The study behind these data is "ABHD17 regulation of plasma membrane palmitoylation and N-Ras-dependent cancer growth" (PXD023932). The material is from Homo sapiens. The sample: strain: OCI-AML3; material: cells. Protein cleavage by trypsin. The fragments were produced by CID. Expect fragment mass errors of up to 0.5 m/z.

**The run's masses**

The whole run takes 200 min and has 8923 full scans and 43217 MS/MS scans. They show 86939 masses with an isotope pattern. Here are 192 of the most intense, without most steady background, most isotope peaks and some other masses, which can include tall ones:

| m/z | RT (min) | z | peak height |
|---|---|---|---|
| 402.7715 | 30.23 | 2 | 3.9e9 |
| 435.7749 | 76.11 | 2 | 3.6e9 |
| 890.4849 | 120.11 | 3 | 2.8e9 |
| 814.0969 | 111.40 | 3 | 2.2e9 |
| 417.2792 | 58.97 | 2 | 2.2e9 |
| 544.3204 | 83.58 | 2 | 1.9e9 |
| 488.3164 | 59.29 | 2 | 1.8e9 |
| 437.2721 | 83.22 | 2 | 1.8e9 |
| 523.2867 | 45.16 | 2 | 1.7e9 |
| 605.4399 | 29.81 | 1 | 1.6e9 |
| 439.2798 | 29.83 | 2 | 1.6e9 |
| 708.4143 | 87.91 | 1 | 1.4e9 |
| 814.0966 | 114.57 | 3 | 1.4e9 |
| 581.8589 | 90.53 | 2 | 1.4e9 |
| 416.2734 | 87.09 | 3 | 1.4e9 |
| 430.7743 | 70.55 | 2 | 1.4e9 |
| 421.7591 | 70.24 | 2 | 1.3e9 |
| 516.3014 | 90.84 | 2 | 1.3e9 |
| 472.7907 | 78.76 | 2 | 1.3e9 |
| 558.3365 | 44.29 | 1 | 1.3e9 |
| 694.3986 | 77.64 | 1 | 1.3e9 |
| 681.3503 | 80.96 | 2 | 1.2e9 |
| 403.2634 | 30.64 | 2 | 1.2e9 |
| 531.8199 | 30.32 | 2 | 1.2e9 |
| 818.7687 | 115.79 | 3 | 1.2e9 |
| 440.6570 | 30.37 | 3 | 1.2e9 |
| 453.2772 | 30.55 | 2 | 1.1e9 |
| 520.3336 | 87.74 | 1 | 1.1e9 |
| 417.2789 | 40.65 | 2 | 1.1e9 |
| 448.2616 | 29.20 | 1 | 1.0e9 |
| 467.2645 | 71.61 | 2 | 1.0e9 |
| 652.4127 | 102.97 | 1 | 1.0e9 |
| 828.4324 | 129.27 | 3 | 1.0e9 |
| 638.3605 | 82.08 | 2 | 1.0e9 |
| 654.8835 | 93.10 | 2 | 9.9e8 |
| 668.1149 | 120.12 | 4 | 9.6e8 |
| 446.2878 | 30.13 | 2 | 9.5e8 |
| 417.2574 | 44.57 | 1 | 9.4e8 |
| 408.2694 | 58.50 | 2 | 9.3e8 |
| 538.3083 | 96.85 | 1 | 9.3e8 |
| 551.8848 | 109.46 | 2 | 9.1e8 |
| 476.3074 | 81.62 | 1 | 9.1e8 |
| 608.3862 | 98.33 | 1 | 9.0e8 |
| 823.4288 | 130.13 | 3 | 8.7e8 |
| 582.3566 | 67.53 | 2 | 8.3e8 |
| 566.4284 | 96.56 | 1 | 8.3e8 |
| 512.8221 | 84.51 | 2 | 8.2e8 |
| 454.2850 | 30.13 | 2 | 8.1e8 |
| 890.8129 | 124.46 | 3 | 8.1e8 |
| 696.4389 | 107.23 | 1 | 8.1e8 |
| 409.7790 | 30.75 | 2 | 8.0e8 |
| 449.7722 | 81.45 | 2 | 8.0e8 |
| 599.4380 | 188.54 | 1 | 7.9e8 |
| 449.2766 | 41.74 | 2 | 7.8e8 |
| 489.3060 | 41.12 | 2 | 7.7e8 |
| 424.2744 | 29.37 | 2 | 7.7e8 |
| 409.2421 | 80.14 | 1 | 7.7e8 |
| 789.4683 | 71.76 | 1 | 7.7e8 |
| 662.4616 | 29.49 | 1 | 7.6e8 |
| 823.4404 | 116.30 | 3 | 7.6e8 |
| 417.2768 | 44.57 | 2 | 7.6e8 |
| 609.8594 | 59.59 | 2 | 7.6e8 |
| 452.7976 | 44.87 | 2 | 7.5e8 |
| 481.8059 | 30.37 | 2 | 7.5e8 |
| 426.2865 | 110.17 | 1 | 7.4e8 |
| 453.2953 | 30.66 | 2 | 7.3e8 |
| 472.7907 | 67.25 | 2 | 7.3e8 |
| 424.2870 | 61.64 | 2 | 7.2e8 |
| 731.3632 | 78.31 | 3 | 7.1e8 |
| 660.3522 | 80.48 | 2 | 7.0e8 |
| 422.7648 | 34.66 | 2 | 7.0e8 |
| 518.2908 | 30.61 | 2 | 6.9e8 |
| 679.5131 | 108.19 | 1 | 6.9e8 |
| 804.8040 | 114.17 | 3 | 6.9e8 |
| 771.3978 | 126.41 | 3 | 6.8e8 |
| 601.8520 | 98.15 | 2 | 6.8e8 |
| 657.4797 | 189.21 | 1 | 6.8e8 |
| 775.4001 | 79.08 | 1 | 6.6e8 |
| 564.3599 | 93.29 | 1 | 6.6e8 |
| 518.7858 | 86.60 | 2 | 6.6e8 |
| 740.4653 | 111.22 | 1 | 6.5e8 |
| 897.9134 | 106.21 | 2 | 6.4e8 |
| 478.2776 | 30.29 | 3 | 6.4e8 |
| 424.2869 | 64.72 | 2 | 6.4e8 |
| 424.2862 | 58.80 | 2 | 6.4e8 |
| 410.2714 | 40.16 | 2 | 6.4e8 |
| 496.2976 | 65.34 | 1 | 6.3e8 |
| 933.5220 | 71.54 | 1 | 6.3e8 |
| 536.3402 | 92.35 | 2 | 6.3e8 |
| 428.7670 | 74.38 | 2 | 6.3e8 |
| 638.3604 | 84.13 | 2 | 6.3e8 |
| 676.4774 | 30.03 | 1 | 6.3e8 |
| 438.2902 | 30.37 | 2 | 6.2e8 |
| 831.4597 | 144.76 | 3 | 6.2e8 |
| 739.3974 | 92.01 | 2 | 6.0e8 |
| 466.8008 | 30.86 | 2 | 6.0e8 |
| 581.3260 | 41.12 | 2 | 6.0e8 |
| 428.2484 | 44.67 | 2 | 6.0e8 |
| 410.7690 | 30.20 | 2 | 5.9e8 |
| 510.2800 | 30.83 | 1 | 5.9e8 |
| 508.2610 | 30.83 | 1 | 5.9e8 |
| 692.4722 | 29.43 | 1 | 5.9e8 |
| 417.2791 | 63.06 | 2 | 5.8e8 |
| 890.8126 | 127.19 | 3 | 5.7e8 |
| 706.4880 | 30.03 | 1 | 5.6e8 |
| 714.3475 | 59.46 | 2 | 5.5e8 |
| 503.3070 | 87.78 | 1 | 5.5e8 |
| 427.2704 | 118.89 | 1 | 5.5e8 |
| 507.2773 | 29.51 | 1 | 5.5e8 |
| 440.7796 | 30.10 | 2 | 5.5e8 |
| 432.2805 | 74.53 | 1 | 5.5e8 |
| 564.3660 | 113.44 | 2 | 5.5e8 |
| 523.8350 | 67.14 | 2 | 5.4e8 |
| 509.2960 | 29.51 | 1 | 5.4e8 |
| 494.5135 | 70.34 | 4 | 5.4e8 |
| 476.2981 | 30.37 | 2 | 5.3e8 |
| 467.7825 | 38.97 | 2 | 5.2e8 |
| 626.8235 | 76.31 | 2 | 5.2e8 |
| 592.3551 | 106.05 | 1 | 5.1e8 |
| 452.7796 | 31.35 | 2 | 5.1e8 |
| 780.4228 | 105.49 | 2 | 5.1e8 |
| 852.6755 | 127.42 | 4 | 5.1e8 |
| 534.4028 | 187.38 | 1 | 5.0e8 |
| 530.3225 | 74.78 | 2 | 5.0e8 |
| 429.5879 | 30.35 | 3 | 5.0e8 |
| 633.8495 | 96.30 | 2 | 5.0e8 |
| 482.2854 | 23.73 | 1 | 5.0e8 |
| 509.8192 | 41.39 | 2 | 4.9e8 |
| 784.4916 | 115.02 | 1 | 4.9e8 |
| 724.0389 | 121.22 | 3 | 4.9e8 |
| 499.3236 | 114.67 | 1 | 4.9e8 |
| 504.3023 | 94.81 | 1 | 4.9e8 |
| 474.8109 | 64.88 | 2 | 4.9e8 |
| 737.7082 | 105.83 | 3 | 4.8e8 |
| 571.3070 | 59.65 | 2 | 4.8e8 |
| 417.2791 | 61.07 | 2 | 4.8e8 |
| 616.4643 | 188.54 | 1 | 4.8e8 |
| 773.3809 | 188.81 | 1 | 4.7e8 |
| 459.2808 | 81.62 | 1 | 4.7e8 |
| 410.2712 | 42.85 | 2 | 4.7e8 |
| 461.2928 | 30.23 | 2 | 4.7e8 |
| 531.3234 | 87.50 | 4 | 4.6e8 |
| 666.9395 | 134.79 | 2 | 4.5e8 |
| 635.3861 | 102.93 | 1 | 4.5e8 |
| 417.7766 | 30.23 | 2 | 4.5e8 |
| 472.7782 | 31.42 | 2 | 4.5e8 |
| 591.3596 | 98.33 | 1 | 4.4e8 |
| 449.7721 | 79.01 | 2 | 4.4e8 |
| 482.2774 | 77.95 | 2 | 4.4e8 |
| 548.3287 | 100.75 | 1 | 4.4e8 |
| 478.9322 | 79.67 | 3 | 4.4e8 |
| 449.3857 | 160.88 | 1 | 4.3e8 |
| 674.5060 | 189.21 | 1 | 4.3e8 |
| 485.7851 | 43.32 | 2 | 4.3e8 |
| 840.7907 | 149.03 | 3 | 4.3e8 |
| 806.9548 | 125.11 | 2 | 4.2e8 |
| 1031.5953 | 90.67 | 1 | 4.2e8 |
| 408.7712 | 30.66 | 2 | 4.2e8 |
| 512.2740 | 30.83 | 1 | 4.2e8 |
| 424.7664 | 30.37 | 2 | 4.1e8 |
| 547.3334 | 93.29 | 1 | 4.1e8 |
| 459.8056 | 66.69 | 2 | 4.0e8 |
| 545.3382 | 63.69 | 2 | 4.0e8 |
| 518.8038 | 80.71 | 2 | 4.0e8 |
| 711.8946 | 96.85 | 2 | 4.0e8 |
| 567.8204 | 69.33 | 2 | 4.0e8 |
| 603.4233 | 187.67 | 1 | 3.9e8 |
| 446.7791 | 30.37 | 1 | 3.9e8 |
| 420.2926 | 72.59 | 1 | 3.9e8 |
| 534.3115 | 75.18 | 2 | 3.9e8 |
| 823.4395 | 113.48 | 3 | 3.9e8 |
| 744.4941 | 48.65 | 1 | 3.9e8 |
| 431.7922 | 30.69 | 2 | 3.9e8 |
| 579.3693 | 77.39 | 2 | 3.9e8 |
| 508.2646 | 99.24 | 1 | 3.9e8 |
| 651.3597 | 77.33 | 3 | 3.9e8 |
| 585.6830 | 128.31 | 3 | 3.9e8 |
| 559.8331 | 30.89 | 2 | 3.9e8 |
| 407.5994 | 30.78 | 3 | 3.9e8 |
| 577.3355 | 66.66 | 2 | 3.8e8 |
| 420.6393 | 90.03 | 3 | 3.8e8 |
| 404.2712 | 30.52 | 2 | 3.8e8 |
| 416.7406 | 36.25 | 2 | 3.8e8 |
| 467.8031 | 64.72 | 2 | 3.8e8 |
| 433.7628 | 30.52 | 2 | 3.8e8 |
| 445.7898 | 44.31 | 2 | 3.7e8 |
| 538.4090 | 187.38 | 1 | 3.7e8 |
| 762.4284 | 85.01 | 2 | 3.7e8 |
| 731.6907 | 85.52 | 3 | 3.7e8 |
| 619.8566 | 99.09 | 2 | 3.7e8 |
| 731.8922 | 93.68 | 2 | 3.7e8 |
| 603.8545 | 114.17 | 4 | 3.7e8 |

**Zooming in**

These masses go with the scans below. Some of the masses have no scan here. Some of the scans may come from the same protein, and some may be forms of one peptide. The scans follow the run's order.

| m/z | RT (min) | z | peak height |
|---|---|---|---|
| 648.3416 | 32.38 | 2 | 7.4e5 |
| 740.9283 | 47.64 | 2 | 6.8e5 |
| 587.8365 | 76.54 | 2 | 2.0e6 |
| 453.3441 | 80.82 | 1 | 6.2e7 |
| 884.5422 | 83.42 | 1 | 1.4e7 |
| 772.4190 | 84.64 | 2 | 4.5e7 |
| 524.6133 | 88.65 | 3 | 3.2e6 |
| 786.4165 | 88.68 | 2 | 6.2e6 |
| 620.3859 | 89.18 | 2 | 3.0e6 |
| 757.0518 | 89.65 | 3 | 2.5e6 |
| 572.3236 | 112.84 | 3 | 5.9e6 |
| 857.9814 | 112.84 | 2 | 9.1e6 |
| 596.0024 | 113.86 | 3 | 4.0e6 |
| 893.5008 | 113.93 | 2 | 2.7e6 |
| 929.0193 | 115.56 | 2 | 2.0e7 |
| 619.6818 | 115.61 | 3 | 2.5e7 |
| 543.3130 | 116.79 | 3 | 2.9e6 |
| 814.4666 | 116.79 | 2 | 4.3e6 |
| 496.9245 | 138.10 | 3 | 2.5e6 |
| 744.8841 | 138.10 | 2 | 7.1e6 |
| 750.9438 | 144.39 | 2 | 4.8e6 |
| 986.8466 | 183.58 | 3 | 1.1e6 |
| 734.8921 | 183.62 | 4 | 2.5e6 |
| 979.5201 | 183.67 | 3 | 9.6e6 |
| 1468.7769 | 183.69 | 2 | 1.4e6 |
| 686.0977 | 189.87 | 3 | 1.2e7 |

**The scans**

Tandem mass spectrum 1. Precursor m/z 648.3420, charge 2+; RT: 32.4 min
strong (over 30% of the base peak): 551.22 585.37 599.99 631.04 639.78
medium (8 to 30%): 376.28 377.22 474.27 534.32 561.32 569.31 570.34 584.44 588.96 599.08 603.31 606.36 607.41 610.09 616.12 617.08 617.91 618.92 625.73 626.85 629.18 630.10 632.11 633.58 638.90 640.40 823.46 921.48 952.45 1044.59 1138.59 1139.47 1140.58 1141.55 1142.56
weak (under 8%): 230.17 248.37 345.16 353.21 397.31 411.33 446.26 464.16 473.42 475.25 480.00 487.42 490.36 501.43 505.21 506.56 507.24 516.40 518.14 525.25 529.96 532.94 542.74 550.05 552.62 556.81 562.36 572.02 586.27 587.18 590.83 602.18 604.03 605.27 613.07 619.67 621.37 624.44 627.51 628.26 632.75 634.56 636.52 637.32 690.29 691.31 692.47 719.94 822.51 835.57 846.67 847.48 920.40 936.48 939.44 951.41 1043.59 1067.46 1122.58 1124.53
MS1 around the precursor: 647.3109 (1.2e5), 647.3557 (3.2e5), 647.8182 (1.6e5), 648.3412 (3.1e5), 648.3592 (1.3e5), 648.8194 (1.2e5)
Putative IDs: {"[TMT6plex]-DESETEK[TMT6plex]": "90%"}
Protein: Protein RCC2 (RCC2, Q9P258)
Assignments: b1 345.16, y1 376.28, a2 446.26, b2 474.27, y2 505.21, b3 561.32, y3 606.36, b4 690.29, y5 822.51, b6 920.40, y6 951.41

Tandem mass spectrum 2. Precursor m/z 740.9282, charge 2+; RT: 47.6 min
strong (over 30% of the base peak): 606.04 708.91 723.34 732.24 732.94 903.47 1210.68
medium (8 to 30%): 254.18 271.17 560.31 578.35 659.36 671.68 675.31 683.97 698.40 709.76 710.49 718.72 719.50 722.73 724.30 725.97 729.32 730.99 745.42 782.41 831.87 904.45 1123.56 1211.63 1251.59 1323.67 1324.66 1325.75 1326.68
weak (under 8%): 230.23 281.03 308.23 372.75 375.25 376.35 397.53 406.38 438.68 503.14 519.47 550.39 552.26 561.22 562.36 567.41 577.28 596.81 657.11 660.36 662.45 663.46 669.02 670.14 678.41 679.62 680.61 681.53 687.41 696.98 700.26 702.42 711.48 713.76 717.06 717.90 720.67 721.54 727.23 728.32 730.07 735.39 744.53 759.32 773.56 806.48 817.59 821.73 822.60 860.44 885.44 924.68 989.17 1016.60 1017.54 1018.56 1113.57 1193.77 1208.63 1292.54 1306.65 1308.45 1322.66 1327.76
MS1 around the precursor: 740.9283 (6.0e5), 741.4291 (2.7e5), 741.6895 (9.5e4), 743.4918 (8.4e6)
Putative IDs: {"NRPPLPAGTNSK[TMT6plex]": "99%"}
Protein: Lamina-associated polypeptide 2, isoforms beta/gamma (TMPO, P42167)
Assignments: b2-NH3 254.18, b2 271.17, y1 376.35, a5 550.39, b5-H2O or y3-NH3 560.31, y3 577.28, b5 578.35, y10^2 606.04, b6 675.31, y4 678.41, y11^2 683.97, b7-NH3 729.32, precursor-H2O^2 732.24, y5 735.39, y6 806.48, y7-H2O 885.44, y7 903.47, y8 1016.60, b10 1018.56, y9 1113.57, y10 1210.68, y10 isotope 1211.63

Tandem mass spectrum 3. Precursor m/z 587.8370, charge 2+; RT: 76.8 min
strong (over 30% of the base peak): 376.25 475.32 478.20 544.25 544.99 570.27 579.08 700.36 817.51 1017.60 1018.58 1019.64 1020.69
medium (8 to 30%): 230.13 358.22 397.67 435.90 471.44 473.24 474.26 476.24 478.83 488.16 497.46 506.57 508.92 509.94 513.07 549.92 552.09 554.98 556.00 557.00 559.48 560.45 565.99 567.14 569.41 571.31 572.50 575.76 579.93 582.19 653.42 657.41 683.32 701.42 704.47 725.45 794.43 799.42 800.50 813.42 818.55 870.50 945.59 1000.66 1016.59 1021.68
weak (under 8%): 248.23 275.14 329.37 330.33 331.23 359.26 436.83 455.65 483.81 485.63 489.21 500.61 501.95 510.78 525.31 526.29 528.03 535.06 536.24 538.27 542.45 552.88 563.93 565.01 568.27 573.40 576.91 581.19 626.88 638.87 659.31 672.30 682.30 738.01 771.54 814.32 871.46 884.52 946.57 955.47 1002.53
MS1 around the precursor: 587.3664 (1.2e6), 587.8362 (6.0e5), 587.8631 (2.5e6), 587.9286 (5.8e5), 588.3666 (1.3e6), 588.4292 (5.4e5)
Putative IDs: {"[TMT6plex]-QLTEADLR": "45%"}
Protein: MAGUK p55 subfamily member 2 (MPP2, Q14168), if the peptide is right
Assignments: a1 330.33, b1 358.22, b1 isotope 359.26, b2 471.44, a3 544.25, precursor-H2O^2 579.08, b4-H2O 683.32, y6 704.47, y7-H2O 799.42, y7-H2O isotope 800.50, y7 817.51, y7 isotope 818.55, b6-NH3 870.50, b6-NH3 isotope 871.46, b7 1000.66

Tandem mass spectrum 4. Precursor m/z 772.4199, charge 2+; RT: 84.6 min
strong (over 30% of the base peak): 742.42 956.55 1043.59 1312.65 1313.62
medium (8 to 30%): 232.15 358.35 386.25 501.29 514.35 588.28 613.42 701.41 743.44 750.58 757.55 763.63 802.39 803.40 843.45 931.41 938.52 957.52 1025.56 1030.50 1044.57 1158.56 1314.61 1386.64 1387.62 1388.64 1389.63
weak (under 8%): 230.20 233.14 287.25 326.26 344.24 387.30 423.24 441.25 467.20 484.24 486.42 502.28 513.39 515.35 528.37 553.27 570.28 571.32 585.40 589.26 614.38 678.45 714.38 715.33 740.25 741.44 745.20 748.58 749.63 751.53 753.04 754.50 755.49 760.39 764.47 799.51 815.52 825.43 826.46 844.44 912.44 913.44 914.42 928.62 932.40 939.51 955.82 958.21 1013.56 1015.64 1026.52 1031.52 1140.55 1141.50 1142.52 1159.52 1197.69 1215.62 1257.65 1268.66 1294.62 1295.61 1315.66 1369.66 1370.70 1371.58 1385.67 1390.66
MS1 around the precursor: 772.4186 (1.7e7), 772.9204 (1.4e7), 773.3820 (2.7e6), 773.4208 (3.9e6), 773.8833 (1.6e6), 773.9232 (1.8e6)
Putative IDs: {"[TMT6plex]-GVQVETISPGDGR": "99%"}
Protein: Peptidyl-prolyl cis-trans isomerase FKBP1A (FKBP1A, P62942)
Assignments: y2 232.15, b1 287.25, a2 358.35, b2 386.25, b2 isotope 387.30, y5-NH3 484.24, a3 486.42, y5 501.29, y5 isotope 502.28, b3 514.35, b3 isotope 515.35, y6-H2O 570.28, a4 585.40, y6 588.28, y6 isotope 589.26, b4 613.42, b4 isotope 614.38, y7 701.41, a5 714.38, b5 742.42, b5 isotope 743.44, precursor-H2O^2 763.63, y8 802.39, y8 isotope 803.40, a6 815.52, b6-H2O 825.43, b6 843.45, b6 isotope 844.44, y9-H2O 913.44, y9 931.41, y9 isotope 932.40, b7-H2O 938.52, b7 956.55, b7 isotope 957.52, a8 1015.64, b8-H2O 1025.56, y10 1030.50, y10 isotope 1031.52, b8 1043.59, b8 isotope 1044.57, y11-NH3 1141.50, y11-NH3 isotope 1142.52, y11 1158.56, y11 isotope 1159.52, b10 1197.69, y12 1257.65, b11-H2O 1294.62, b11-NH3 1295.61, b11 1312.65, b11 isotope 1313.62, b12 1369.66, b12 isotope 1370.70

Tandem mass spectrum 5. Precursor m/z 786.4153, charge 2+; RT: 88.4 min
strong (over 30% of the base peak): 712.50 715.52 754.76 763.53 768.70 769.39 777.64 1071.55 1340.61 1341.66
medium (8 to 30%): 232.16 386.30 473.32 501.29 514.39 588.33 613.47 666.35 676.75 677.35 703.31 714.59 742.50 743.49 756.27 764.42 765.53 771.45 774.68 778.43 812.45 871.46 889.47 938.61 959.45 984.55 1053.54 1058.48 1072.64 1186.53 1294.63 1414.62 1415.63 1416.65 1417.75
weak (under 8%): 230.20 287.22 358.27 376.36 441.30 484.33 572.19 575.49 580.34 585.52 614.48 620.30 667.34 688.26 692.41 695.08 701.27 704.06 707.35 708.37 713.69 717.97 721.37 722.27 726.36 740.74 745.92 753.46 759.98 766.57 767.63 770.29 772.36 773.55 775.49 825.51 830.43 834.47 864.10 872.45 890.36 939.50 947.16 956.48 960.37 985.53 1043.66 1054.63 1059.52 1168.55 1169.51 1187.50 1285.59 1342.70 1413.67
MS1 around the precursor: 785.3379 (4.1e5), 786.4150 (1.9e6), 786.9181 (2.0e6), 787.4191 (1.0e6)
Compared with scan 4, this peptide measures about 27.99 Da heavier. Shared peaks include that scan's b1, b2, b3, b4, b5, y2, y5 and y6. Shifted by that mass: that scan's b6 to 871.46, b7 to 984.55, b8 to 1071.55, b11 to 1340.61, y8 to 830.43.
Putative IDs: {"[TMT6plex]-GVQVET[Formyl]ISPGDGR": "75%", "[TMT6plex]-GVQVETIS[Formyl]PGDGR": "10%"}
Protein: Peptidyl-prolyl cis-trans isomerase FKBP1A (FKBP1A, P62942)
Assignments for the first candidate: y2 232.16, b1 287.22, a2 358.27, b2 386.30, y5-NH3 484.33, y5 501.29, b3 514.39, y6 588.33, b4 613.47, b4 isotope 614.48, b5 742.50, b5 isotope 743.49, precursor-H2O^2 777.64, y8-H2O 812.45, y8 830.43, b6 871.46, b6 isotope 872.45, y9 959.45, y9 isotope 960.37, b7 984.55, b7 isotope 985.53, b8-H2O 1053.54, y10 1058.48, y10 isotope 1059.52, b8 1071.55, b8 isotope 1072.64, y11-NH3 1169.51, y11 1186.53, y11 isotope 1187.50, y12 1285.59, b11 1340.61, b11 isotope 1341.66

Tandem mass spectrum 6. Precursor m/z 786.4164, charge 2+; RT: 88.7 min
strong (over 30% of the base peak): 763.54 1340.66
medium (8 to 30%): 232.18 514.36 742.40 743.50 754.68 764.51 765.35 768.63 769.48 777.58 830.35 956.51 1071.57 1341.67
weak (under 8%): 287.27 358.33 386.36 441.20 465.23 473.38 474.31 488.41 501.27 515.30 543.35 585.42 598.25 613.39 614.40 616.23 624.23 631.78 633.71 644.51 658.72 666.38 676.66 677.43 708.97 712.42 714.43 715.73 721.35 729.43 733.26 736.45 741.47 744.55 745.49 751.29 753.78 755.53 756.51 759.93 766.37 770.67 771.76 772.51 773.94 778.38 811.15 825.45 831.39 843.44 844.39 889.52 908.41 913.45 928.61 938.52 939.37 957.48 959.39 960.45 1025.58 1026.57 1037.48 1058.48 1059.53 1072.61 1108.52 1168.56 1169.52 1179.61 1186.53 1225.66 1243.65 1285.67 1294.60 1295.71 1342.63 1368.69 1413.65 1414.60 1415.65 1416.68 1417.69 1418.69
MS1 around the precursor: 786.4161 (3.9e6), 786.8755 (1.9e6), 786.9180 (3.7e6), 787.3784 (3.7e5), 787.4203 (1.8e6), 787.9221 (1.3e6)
Compared with scan 4, the neutral mass is about 27.99 Da heavier. Recurring here: scan 4's b2, b3, b4, b5, b6, b7, y2 and y5. Shifted by that mass: that scan's b8 to 1071.57, b10 to 1225.66, b11 to 1340.66, y6 to 616.23, y7 to 729.43.
Putative IDs: {"[TMT6plex]-GVQVETIS[Formyl]PGDGR": "90%"}
Protein: Peptidyl-prolyl cis-trans isomerase FKBP1A (FKBP1A, P62942)
Assignments: y2 232.18, b1 287.27, a2 358.33, b2 386.36, y5 501.27, b3 514.36, b3 isotope 515.30, y6-H2O 598.25, b4 613.39, b4 isotope 614.40, y6 616.23, y7 729.43, b5 742.40, precursor-H2O^2 777.58, b6-H2O 825.45, y8 830.35, y8 isotope 831.39, b6 843.44, b6 isotope 844.39, b7-H2O 938.52, b7-H2O isotope 939.37, b7 956.51, b7 isotope 957.48, y9 959.39, y9 isotope 960.45, y10 1058.48, y10 isotope 1059.53, b8 1071.57, b8 isotope 1072.61, y11-NH3 1169.52, y11 1186.53, b10 1225.66, b11 1340.66, b11 isotope 1341.67

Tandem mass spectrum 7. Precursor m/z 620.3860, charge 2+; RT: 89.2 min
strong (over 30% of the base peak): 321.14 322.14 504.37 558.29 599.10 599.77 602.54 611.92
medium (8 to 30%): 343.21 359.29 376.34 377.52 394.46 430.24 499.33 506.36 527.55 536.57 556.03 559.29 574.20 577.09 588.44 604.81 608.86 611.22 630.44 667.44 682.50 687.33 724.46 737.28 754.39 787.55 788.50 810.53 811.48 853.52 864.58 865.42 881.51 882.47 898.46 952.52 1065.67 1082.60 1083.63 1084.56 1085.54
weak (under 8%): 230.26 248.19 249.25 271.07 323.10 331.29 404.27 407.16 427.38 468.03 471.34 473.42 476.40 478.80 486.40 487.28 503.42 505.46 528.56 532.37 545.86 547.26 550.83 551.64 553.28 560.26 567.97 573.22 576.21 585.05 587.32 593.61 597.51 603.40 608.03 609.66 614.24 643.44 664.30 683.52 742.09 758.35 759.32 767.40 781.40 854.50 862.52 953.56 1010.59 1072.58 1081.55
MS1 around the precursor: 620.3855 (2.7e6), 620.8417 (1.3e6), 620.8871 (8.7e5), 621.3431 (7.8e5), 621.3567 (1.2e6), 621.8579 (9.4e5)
Putative IDs: {"[TMT6plex]-EAQPVVVIR": "99%"}
Protein: Cytoplasmic tRNA 2-thiolation protein 2 (CTU2, Q2VPK5)
Assignments: a1 331.29, b1 359.29, b2 430.24, y4 486.40, b3 558.29, b3 isotope 559.29, precursor-H2O^2 611.22, y6 682.50, y6 isotope 683.52, b5 754.39, y7 810.53, b6 853.52, b6 isotope 854.50, y8 881.51, y8 isotope 882.47, b7 952.52, b7 isotope 953.56, b8 1065.67

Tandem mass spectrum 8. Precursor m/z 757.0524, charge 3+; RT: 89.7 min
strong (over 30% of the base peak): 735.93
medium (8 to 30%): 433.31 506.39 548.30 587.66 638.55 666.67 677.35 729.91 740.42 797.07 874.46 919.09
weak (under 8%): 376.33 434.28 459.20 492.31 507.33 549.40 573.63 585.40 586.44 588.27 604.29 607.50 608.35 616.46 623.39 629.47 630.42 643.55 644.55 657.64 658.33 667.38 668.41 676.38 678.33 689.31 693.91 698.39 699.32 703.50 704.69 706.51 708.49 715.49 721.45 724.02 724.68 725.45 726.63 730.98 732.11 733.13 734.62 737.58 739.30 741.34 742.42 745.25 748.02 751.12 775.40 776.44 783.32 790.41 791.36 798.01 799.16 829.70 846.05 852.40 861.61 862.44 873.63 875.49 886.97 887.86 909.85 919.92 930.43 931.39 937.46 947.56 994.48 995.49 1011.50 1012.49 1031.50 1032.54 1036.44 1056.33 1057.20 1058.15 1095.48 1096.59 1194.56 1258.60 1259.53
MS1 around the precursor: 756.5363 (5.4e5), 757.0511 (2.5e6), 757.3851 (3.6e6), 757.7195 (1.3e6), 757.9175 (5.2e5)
Putative IDs: {"[TMT6plex]-GQTC[Carbamidomethyl]VVHYTGM[Oxidation]LEDGK[TMT6plex]": "99%"}
Protein: Peptidyl-prolyl cis-trans isomerase FKBP1A (FKBP1A, P62942)
Assignments: y2 433.31, y2 isotope 434.28, b7^2 506.39, y3 548.30, y3 isotope 549.40, b8^2 587.66, b9^2 638.55, b10^2 666.67, b4 676.38, y4 677.35, y4 isotope 678.33, y10^2 698.39, b11^2 740.42, y11^2 748.02, b5 775.40, b5 isotope 776.44, y5 790.41, y5 isotope 791.36, b12^2 797.07, b6 874.46, b6 isotope 875.49, b14^2 or y14-H2O^2 919.09, y6 937.46, b7 1011.50, b7 isotope 1012.49, y8 1095.48, y8 isotope 1096.59, y9 1258.60, y9 isotope 1259.53

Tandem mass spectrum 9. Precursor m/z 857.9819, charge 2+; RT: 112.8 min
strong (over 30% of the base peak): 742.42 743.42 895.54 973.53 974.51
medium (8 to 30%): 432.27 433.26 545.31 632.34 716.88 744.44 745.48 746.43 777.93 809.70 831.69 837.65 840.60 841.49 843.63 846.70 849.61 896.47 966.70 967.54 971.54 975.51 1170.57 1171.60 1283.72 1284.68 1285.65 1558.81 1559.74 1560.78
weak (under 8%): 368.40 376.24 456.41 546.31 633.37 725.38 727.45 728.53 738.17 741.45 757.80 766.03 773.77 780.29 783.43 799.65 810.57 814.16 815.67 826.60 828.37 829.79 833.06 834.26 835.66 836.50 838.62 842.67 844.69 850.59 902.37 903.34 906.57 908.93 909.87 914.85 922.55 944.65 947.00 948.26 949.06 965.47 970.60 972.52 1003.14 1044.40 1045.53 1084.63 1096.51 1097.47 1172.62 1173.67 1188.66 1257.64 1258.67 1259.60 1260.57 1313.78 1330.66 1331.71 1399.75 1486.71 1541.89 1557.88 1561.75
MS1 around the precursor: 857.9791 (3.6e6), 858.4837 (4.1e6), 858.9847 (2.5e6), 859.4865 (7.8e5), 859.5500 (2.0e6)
Putative IDs: {"[TMT6plex]-SDISLLDAQSAPLR": "99%"}
Protein: Beta-lactoglobulin (LGB, P02754, Bos taurus), a common contaminant
Assignments: b2 432.27, b2 isotope 433.26, y4 456.41, b3 545.31, b3 isotope 546.31, b4 632.34, y7-NH3 725.38, b5-H2O 727.45, y7 742.42, b5 745.48, b5 isotope 746.43, b6-H2O 840.60, b6-NH3 841.49, b6-NH3 isotope 842.67, y9 970.60, b7 973.53, y11 1170.57, y12 1283.72, b11 1330.66, b11 isotope 1331.71, a12 1399.75

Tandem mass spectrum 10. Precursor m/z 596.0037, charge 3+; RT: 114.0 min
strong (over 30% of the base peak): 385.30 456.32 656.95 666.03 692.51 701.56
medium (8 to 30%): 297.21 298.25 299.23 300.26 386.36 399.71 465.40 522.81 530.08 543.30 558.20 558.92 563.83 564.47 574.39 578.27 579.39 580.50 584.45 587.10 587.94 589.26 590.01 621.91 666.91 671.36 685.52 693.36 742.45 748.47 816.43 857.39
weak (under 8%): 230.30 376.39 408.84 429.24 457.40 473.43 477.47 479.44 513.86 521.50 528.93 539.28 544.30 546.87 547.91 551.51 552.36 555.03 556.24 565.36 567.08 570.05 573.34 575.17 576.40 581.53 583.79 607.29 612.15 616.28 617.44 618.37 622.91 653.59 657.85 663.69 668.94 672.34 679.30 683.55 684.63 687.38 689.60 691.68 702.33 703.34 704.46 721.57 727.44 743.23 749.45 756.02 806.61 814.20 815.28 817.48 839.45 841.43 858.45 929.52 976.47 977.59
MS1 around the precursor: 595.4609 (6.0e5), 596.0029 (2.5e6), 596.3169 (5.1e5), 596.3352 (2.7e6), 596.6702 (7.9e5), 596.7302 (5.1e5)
Against scan 9, the neutral mass is about 71.04 Da heavier. Recurring here: that scan's y4 and y7. Shifted by that mass: that scan's b3 to 616.28 (b4 here), b5 to 816.43 (b6 here).
Putative IDs: {"[TMT6plex]-ASDISLLDAQSAPLR": "99%"}
Protein: Beta-lactoglobulin (LGB, P02754, Bos taurus), a common contaminant
Assignments: y3 385.30, y3 isotope 386.36, y8^2 429.24, y4 456.32, y4 isotope 457.40, b7^2 465.40, b8^2 522.81, y5 543.30, y5 isotope 544.30, b9^2 558.20, b4 616.28, b11-H2O^2 656.95, b11^2 666.03, y6 671.36, y6 isotope 672.34, b12-H2O^2 692.51, b12^2 701.56, y7 742.45, b6 816.43, b6 isotope 817.48, y8 857.39, y8 isotope 858.45, b7 929.52

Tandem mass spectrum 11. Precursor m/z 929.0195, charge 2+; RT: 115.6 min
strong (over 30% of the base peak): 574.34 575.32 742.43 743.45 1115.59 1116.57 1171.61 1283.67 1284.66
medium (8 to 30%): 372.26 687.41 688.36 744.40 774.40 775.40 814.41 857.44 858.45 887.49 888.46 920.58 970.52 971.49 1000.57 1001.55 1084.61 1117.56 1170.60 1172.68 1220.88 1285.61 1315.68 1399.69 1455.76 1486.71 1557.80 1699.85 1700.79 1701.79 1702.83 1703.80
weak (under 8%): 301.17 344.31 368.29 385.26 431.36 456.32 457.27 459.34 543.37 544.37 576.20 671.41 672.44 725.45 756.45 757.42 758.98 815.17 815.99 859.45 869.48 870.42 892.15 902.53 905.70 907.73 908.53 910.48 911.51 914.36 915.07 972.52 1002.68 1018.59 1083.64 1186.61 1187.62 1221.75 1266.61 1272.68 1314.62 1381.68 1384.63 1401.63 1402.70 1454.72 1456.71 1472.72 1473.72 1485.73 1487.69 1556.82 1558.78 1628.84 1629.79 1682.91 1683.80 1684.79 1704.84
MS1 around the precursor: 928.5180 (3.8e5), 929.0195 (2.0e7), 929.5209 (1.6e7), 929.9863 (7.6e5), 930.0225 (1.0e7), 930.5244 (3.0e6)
Relative to scan 10, this peptide measures about 71.04 Da heavier. The peaks in common include that scan's y3, y4, y5, y6, y7 and y8. Shifted by that mass: scan 10's b4 to 687.41 (b5 here), b6 to 887.49 (b7 here), b7 to 1000.57 (b8 here).
Putative IDs: {"[TMT6plex]-AASDISLLDAQSAPLR": "99%"}
Protein: Beta-lactoglobulin (LGB, P02754, Bos taurus), a common contaminant
Assignments: b1 301.17, a2 344.31, y3-NH3 368.29, b2 372.26, y3 385.26, a3 431.36, y4 456.32, b3 459.34, y5 543.37, b4 574.34, b4 isotope 575.32, y6 671.41, b5 687.41, y7-NH3 725.45, y7 742.43, b6-H2O 756.45, b6 774.40, b6 isotope 775.40, y8 857.44, b7-H2O 869.48, b7 887.49, y9 970.52, b8 1000.57, y10 1083.64, b9 1115.59, y11 1170.60, b10 1186.61, y12-NH3 1266.61, y12 1283.67, b11 1314.62, y13-NH3 1381.68, b12-NH3 1384.63, b12 1401.63, b13-H2O 1454.72, b13-NH3 1455.76, b13-NH3 isotope 1456.71, b13 1472.72, y14 1485.73, y15 1556.82, b15 1682.91

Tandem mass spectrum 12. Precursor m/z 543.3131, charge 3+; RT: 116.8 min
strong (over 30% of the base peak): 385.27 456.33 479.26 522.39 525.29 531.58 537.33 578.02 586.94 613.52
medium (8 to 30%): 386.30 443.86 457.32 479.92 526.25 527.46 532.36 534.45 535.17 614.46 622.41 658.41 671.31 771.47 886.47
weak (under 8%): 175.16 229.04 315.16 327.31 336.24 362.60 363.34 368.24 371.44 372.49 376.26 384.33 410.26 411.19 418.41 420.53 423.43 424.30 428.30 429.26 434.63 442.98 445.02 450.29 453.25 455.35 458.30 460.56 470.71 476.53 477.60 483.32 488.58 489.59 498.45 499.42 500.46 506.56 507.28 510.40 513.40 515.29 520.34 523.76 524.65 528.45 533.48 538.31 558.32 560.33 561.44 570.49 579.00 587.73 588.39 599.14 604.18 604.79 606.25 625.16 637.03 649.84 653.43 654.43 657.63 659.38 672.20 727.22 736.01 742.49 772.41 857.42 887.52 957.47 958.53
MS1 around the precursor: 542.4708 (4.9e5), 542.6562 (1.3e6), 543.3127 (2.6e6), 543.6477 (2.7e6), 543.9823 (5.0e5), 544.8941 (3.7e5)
Against scan 9, the neutral mass is about 87.03 Da lighter. Shared peaks include scan 9's y4 and y7. Shifted by that mass: scan 9's b5 to 658.41 (b4 here), b7 to 886.47 (b6 here).
Putative IDs: {"[TMT6plex]-DISLLDAQSAPLR": "99%"}
Protein: Beta-lactoglobulin (LGB, P02754, Bos taurus), a common contaminant
Assignments: y1 175.16, y6^2 336.24, y3 385.27, y8^2 429.26, b6^2 443.86, y4 456.33, y4 isotope 457.32, b7^2 479.26, y5-H2O 525.29, b8-H2O^2 534.45, precursor-H2O^3 537.33, b9-H2O^2 578.02, b9^2 586.94, b10-H2O^2 613.52, b10^2 622.41, b4 658.41, b4 isotope 659.38, y6 671.31, y6 isotope 672.20, y7 742.49, b5 771.47, b5 isotope 772.41, y8 857.42, b6 886.47, b6 isotope 887.52, b7 957.47, b7 isotope 958.53

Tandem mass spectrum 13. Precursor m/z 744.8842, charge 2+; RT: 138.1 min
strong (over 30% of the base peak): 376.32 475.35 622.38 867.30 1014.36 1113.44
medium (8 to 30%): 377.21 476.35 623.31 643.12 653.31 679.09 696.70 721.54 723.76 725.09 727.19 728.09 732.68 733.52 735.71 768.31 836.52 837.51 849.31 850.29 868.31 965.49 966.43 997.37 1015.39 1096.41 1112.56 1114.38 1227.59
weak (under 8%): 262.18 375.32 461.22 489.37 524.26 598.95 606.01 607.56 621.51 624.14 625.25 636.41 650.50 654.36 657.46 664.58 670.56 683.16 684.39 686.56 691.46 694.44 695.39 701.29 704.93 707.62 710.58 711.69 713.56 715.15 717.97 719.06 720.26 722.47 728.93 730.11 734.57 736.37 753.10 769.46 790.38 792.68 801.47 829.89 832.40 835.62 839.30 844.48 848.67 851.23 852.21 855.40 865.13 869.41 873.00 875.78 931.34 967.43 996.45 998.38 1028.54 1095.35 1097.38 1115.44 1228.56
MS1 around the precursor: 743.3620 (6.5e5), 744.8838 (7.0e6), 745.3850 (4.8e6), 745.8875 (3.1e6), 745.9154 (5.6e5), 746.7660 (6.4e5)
Putative IDs: {"NFDFEDVFVK[TMT6plex]": "99%"}
Protein: NADH dehydrogenase [ubiquinone] 1 alpha subcomplex subunit 9, mitochondrial (NDUFA9, Q16795)
Assignments: b2 262.18, y1 376.32, y2 475.35, y2 isotope 476.35, b4 524.26, y3 622.38, y3 isotope 623.31, b5 653.31, b5 isotope 654.36, y4 721.54, y4 isotope 722.47, precursor-H2O^2 735.71, b6 768.31, b6 isotope 769.46, y5 836.52, y5 isotope 837.51, a7 839.30, b7-H2O 849.31, b7-NH3 850.29, b7-NH3 isotope 851.23, b7 867.30, b7 isotope 868.31, y6 965.49, y6 isotope 966.43, b8-H2O 996.45, b8-NH3 997.37, b8-NH3 isotope 998.38, b8 1014.36, b8 isotope 1015.39, b9-H2O 1095.35, b9-NH3 1096.41, b9-NH3 isotope 1097.38, y7 1112.56, b9 1113.44, b9 isotope 1114.38, y8 1227.59, y8 isotope 1228.56

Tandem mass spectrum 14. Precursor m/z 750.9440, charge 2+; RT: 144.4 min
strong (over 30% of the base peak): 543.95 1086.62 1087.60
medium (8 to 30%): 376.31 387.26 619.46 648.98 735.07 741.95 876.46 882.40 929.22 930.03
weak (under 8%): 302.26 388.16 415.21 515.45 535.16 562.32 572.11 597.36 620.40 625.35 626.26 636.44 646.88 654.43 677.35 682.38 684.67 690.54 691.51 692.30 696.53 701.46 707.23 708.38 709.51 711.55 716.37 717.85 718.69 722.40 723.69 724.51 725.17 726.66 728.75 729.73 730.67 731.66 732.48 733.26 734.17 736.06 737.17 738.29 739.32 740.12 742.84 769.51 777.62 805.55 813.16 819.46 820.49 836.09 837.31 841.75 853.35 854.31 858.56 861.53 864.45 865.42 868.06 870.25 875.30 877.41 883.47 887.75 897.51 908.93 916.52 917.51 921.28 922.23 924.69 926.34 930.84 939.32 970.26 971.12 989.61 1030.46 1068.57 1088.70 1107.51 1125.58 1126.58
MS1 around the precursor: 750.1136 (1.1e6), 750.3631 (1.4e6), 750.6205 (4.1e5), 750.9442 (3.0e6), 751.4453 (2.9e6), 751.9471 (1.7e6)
Putative IDs: {"FGPIPLGSLGWK[TMT6plex]": "99%"}
Protein: NADH dehydrogenase [ubiquinone] 1 alpha subcomplex subunit 9, mitochondrial (NDUFA9, Q16795)
Assignments: y1 376.31, a4 387.26, b4 415.21, y8^2 543.95, y2 562.32, y3 619.46, y3 isotope 620.40, b6 625.35, b6 isotope 626.26, y10^2 648.98, b7 682.38, y4 732.48, precursor-H2O^2 741.95, y5 819.46, y5 isotope 820.49, b9-H2O 864.45, y6 876.46, y6 isotope 877.41, b9 882.40, b9 isotope 883.47, y7 989.61, y8-H2O 1068.57, y8 1086.62, y8 isotope 1087.60, b11 1125.58, b11 isotope 1126.58

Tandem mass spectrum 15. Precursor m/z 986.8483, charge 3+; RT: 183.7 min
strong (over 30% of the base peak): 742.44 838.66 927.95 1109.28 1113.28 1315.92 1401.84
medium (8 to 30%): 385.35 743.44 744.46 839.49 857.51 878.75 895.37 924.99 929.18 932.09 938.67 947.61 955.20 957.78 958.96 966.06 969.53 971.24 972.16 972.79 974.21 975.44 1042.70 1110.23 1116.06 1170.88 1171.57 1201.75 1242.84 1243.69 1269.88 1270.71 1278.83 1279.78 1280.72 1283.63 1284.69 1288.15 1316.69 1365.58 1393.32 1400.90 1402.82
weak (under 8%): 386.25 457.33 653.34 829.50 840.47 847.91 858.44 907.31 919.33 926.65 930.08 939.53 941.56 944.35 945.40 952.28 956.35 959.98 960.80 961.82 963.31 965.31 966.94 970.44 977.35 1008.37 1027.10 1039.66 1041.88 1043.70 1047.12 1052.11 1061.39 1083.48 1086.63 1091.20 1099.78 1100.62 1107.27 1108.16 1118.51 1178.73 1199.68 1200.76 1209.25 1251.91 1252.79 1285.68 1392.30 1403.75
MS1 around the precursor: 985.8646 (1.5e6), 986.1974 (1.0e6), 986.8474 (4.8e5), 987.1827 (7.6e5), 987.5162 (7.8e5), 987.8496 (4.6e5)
Relative to scan 11, this peptide measures about 1101.50 Da heavier. Shared peaks include scan 11's y3, y7, y8, y10, y11 and y12.
Putative IDs: {"[TMT6plex]-VAGTWYSLAMAASDISLLDAQSAPLR with a sodium ion in place of a proton (+21.982 Da) (unlocalised)": "90%"}
Protein: Beta-lactoglobulin (LGB, P02754, Bos taurus), a common contaminant
Assignments: y3 385.35, b3 457.33, y6-H2O 653.34, y7 742.44, y7 isotope 743.44, b14^2 838.66, y8 857.51, y8 isotope 858.44, b15^2 895.37, y18^2 926.65, b16^2 938.67, y19-H2O^2 974.21, b18-H2O^2 1042.70, y10 1083.48, y21^2 1108.16, b19^2 1109.28, y11 1170.88, b9 1178.73, b23-H2O^2 1278.83, y12 1283.63, y12 isotope 1284.69, y25^2 1315.92

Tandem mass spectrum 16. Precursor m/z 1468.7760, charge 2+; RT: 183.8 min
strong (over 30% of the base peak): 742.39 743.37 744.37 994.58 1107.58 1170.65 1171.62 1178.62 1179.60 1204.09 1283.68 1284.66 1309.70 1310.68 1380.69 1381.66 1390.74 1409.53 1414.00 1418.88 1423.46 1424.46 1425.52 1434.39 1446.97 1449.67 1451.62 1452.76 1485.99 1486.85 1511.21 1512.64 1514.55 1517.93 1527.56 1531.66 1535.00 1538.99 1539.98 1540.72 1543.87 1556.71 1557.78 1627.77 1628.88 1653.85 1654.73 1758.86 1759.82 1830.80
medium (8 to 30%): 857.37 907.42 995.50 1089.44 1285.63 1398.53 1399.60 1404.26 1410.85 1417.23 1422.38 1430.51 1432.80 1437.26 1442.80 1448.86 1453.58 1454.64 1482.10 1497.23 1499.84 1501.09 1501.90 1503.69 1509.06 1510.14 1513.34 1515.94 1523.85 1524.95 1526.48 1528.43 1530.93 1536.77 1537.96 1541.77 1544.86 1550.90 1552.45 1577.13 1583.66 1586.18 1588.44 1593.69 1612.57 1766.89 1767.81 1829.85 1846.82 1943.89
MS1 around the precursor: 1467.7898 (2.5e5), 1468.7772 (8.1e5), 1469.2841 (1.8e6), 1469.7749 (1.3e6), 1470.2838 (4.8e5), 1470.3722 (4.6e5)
Against scan 15, the neutral mass is about 21.99 Da lighter. Recurring here: scan 15's b9, y7, y8, y11 and y12.
Putative IDs: {"[TMT6plex]-VAGTWYSLAMAASDISLLDAQSAPLR": "99%"}
Protein: Beta-lactoglobulin (LGB, P02754, Bos taurus), a common contaminant
Assignments: y7 742.39, y7 isotope 743.37, y8 857.37, b6 907.42, b7 994.58, b7 isotope 995.50, b8 1107.58, y11 1170.65, y11 isotope 1171.62, b9 1178.62, b9 isotope 1179.60, y12 1283.68, y12 isotope 1284.66, b10 1309.70, b10 isotope 1310.68, b11 1380.69, b11 isotope 1381.66, b12 1451.62, y15 1556.71, y16 1627.77, y16 isotope 1628.88, b14 1653.85, b14 isotope 1654.73, y17 1758.86, b15 1766.89, b15 isotope 1767.81, y18 1829.85

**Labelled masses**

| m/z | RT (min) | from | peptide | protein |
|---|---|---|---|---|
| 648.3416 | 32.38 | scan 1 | [TMT6plex]-DESETEK[TMT6plex] | RCC2 |
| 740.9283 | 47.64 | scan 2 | NRPPLPAGTNSK[TMT6plex] | TMPO |
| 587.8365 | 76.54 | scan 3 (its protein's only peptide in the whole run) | [TMT6plex]-QLTEADLR (only a guess) | MPP2, if the peptide is right (rests on one peptide) |
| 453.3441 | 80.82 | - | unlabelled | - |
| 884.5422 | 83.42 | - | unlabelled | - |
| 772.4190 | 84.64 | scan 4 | [TMT6plex]-GVQVETISPGDGR | FKBP1A |
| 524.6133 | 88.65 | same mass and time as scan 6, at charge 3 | [TMT6plex]-GVQVETIS[Formyl]PGDGR | FKBP1A |
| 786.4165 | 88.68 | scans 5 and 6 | [TMT6plex]-GVQVETIS[Formyl]PGDGR | FKBP1A |
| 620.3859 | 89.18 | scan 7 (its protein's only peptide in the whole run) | [TMT6plex]-EAQPVVVIR | CTU2 (rests on one peptide) |
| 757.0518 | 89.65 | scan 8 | [TMT6plex]-GQTC[Carbamidomethyl]VVHYTGM[Oxidation]LEDGK[TMT6plex] | FKBP1A |
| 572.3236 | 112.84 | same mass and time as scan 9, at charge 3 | [TMT6plex]-SDISLLDAQSAPLR | LGB of Bos taurus, a contaminant |
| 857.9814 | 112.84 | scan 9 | [TMT6plex]-SDISLLDAQSAPLR | LGB of Bos taurus, a contaminant |
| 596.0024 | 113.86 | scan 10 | [TMT6plex]-ASDISLLDAQSAPLR | LGB of Bos taurus, a contaminant |
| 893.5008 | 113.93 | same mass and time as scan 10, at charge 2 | [TMT6plex]-ASDISLLDAQSAPLR | LGB of Bos taurus, a contaminant |
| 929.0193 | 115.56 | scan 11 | [TMT6plex]-AASDISLLDAQSAPLR | LGB of Bos taurus, a contaminant |
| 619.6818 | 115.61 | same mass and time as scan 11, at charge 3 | [TMT6plex]-AASDISLLDAQSAPLR | LGB of Bos taurus, a contaminant |
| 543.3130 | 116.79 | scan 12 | [TMT6plex]-DISLLDAQSAPLR | LGB of Bos taurus, a contaminant |
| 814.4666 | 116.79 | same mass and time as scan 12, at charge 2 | [TMT6plex]-DISLLDAQSAPLR | LGB of Bos taurus, a contaminant |
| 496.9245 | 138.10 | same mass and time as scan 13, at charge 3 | NFDFEDVFVK[TMT6plex] | NDUFA9 |
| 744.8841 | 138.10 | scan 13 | NFDFEDVFVK[TMT6plex] | NDUFA9 |
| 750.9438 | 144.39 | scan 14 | FGPIPLGSLGWK[TMT6plex] | NDUFA9 |
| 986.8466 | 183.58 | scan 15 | [TMT6plex]-VAGTWYSLAMAASDISLLDAQSAPLR with a sodium ion in place of a proton (+21.982 Da) (unlocalised) | LGB of Bos taurus, a contaminant |
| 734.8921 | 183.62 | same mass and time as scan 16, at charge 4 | [TMT6plex]-VAGTWYSLAMAASDISLLDAQSAPLR | LGB of Bos taurus, a contaminant |
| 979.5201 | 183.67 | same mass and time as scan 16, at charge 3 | [TMT6plex]-VAGTWYSLAMAASDISLLDAQSAPLR | LGB of Bos taurus, a contaminant |
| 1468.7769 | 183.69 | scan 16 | [TMT6plex]-VAGTWYSLAMAASDISLLDAQSAPLR | LGB of Bos taurus, a contaminant |
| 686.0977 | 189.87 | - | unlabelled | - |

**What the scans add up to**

- Scans 4, 5, 6 and 8: 2 peptides of Peptidyl-prolyl cis-trans isomerase FKBP1A (FKBP1A, P62942). These scans cover residues 2-14 and 20-35 of its 108 residues.
- Scans 9, 10, 11, 12, 15 and 16: 5 peptides of Beta-lactoglobulin (LGB, P02754, Bos taurus), a common contaminant. These scans cover residues 31-56 of its 178 residues.
- Scans 13 and 14: 2 peptides of NADH dehydrogenase [ubiquinone] 1 alpha subcomplex subunit 9, mitochondrial (NDUFA9, Q16795). These scans cover residues 138-147 and 223-234 of its 377 residues.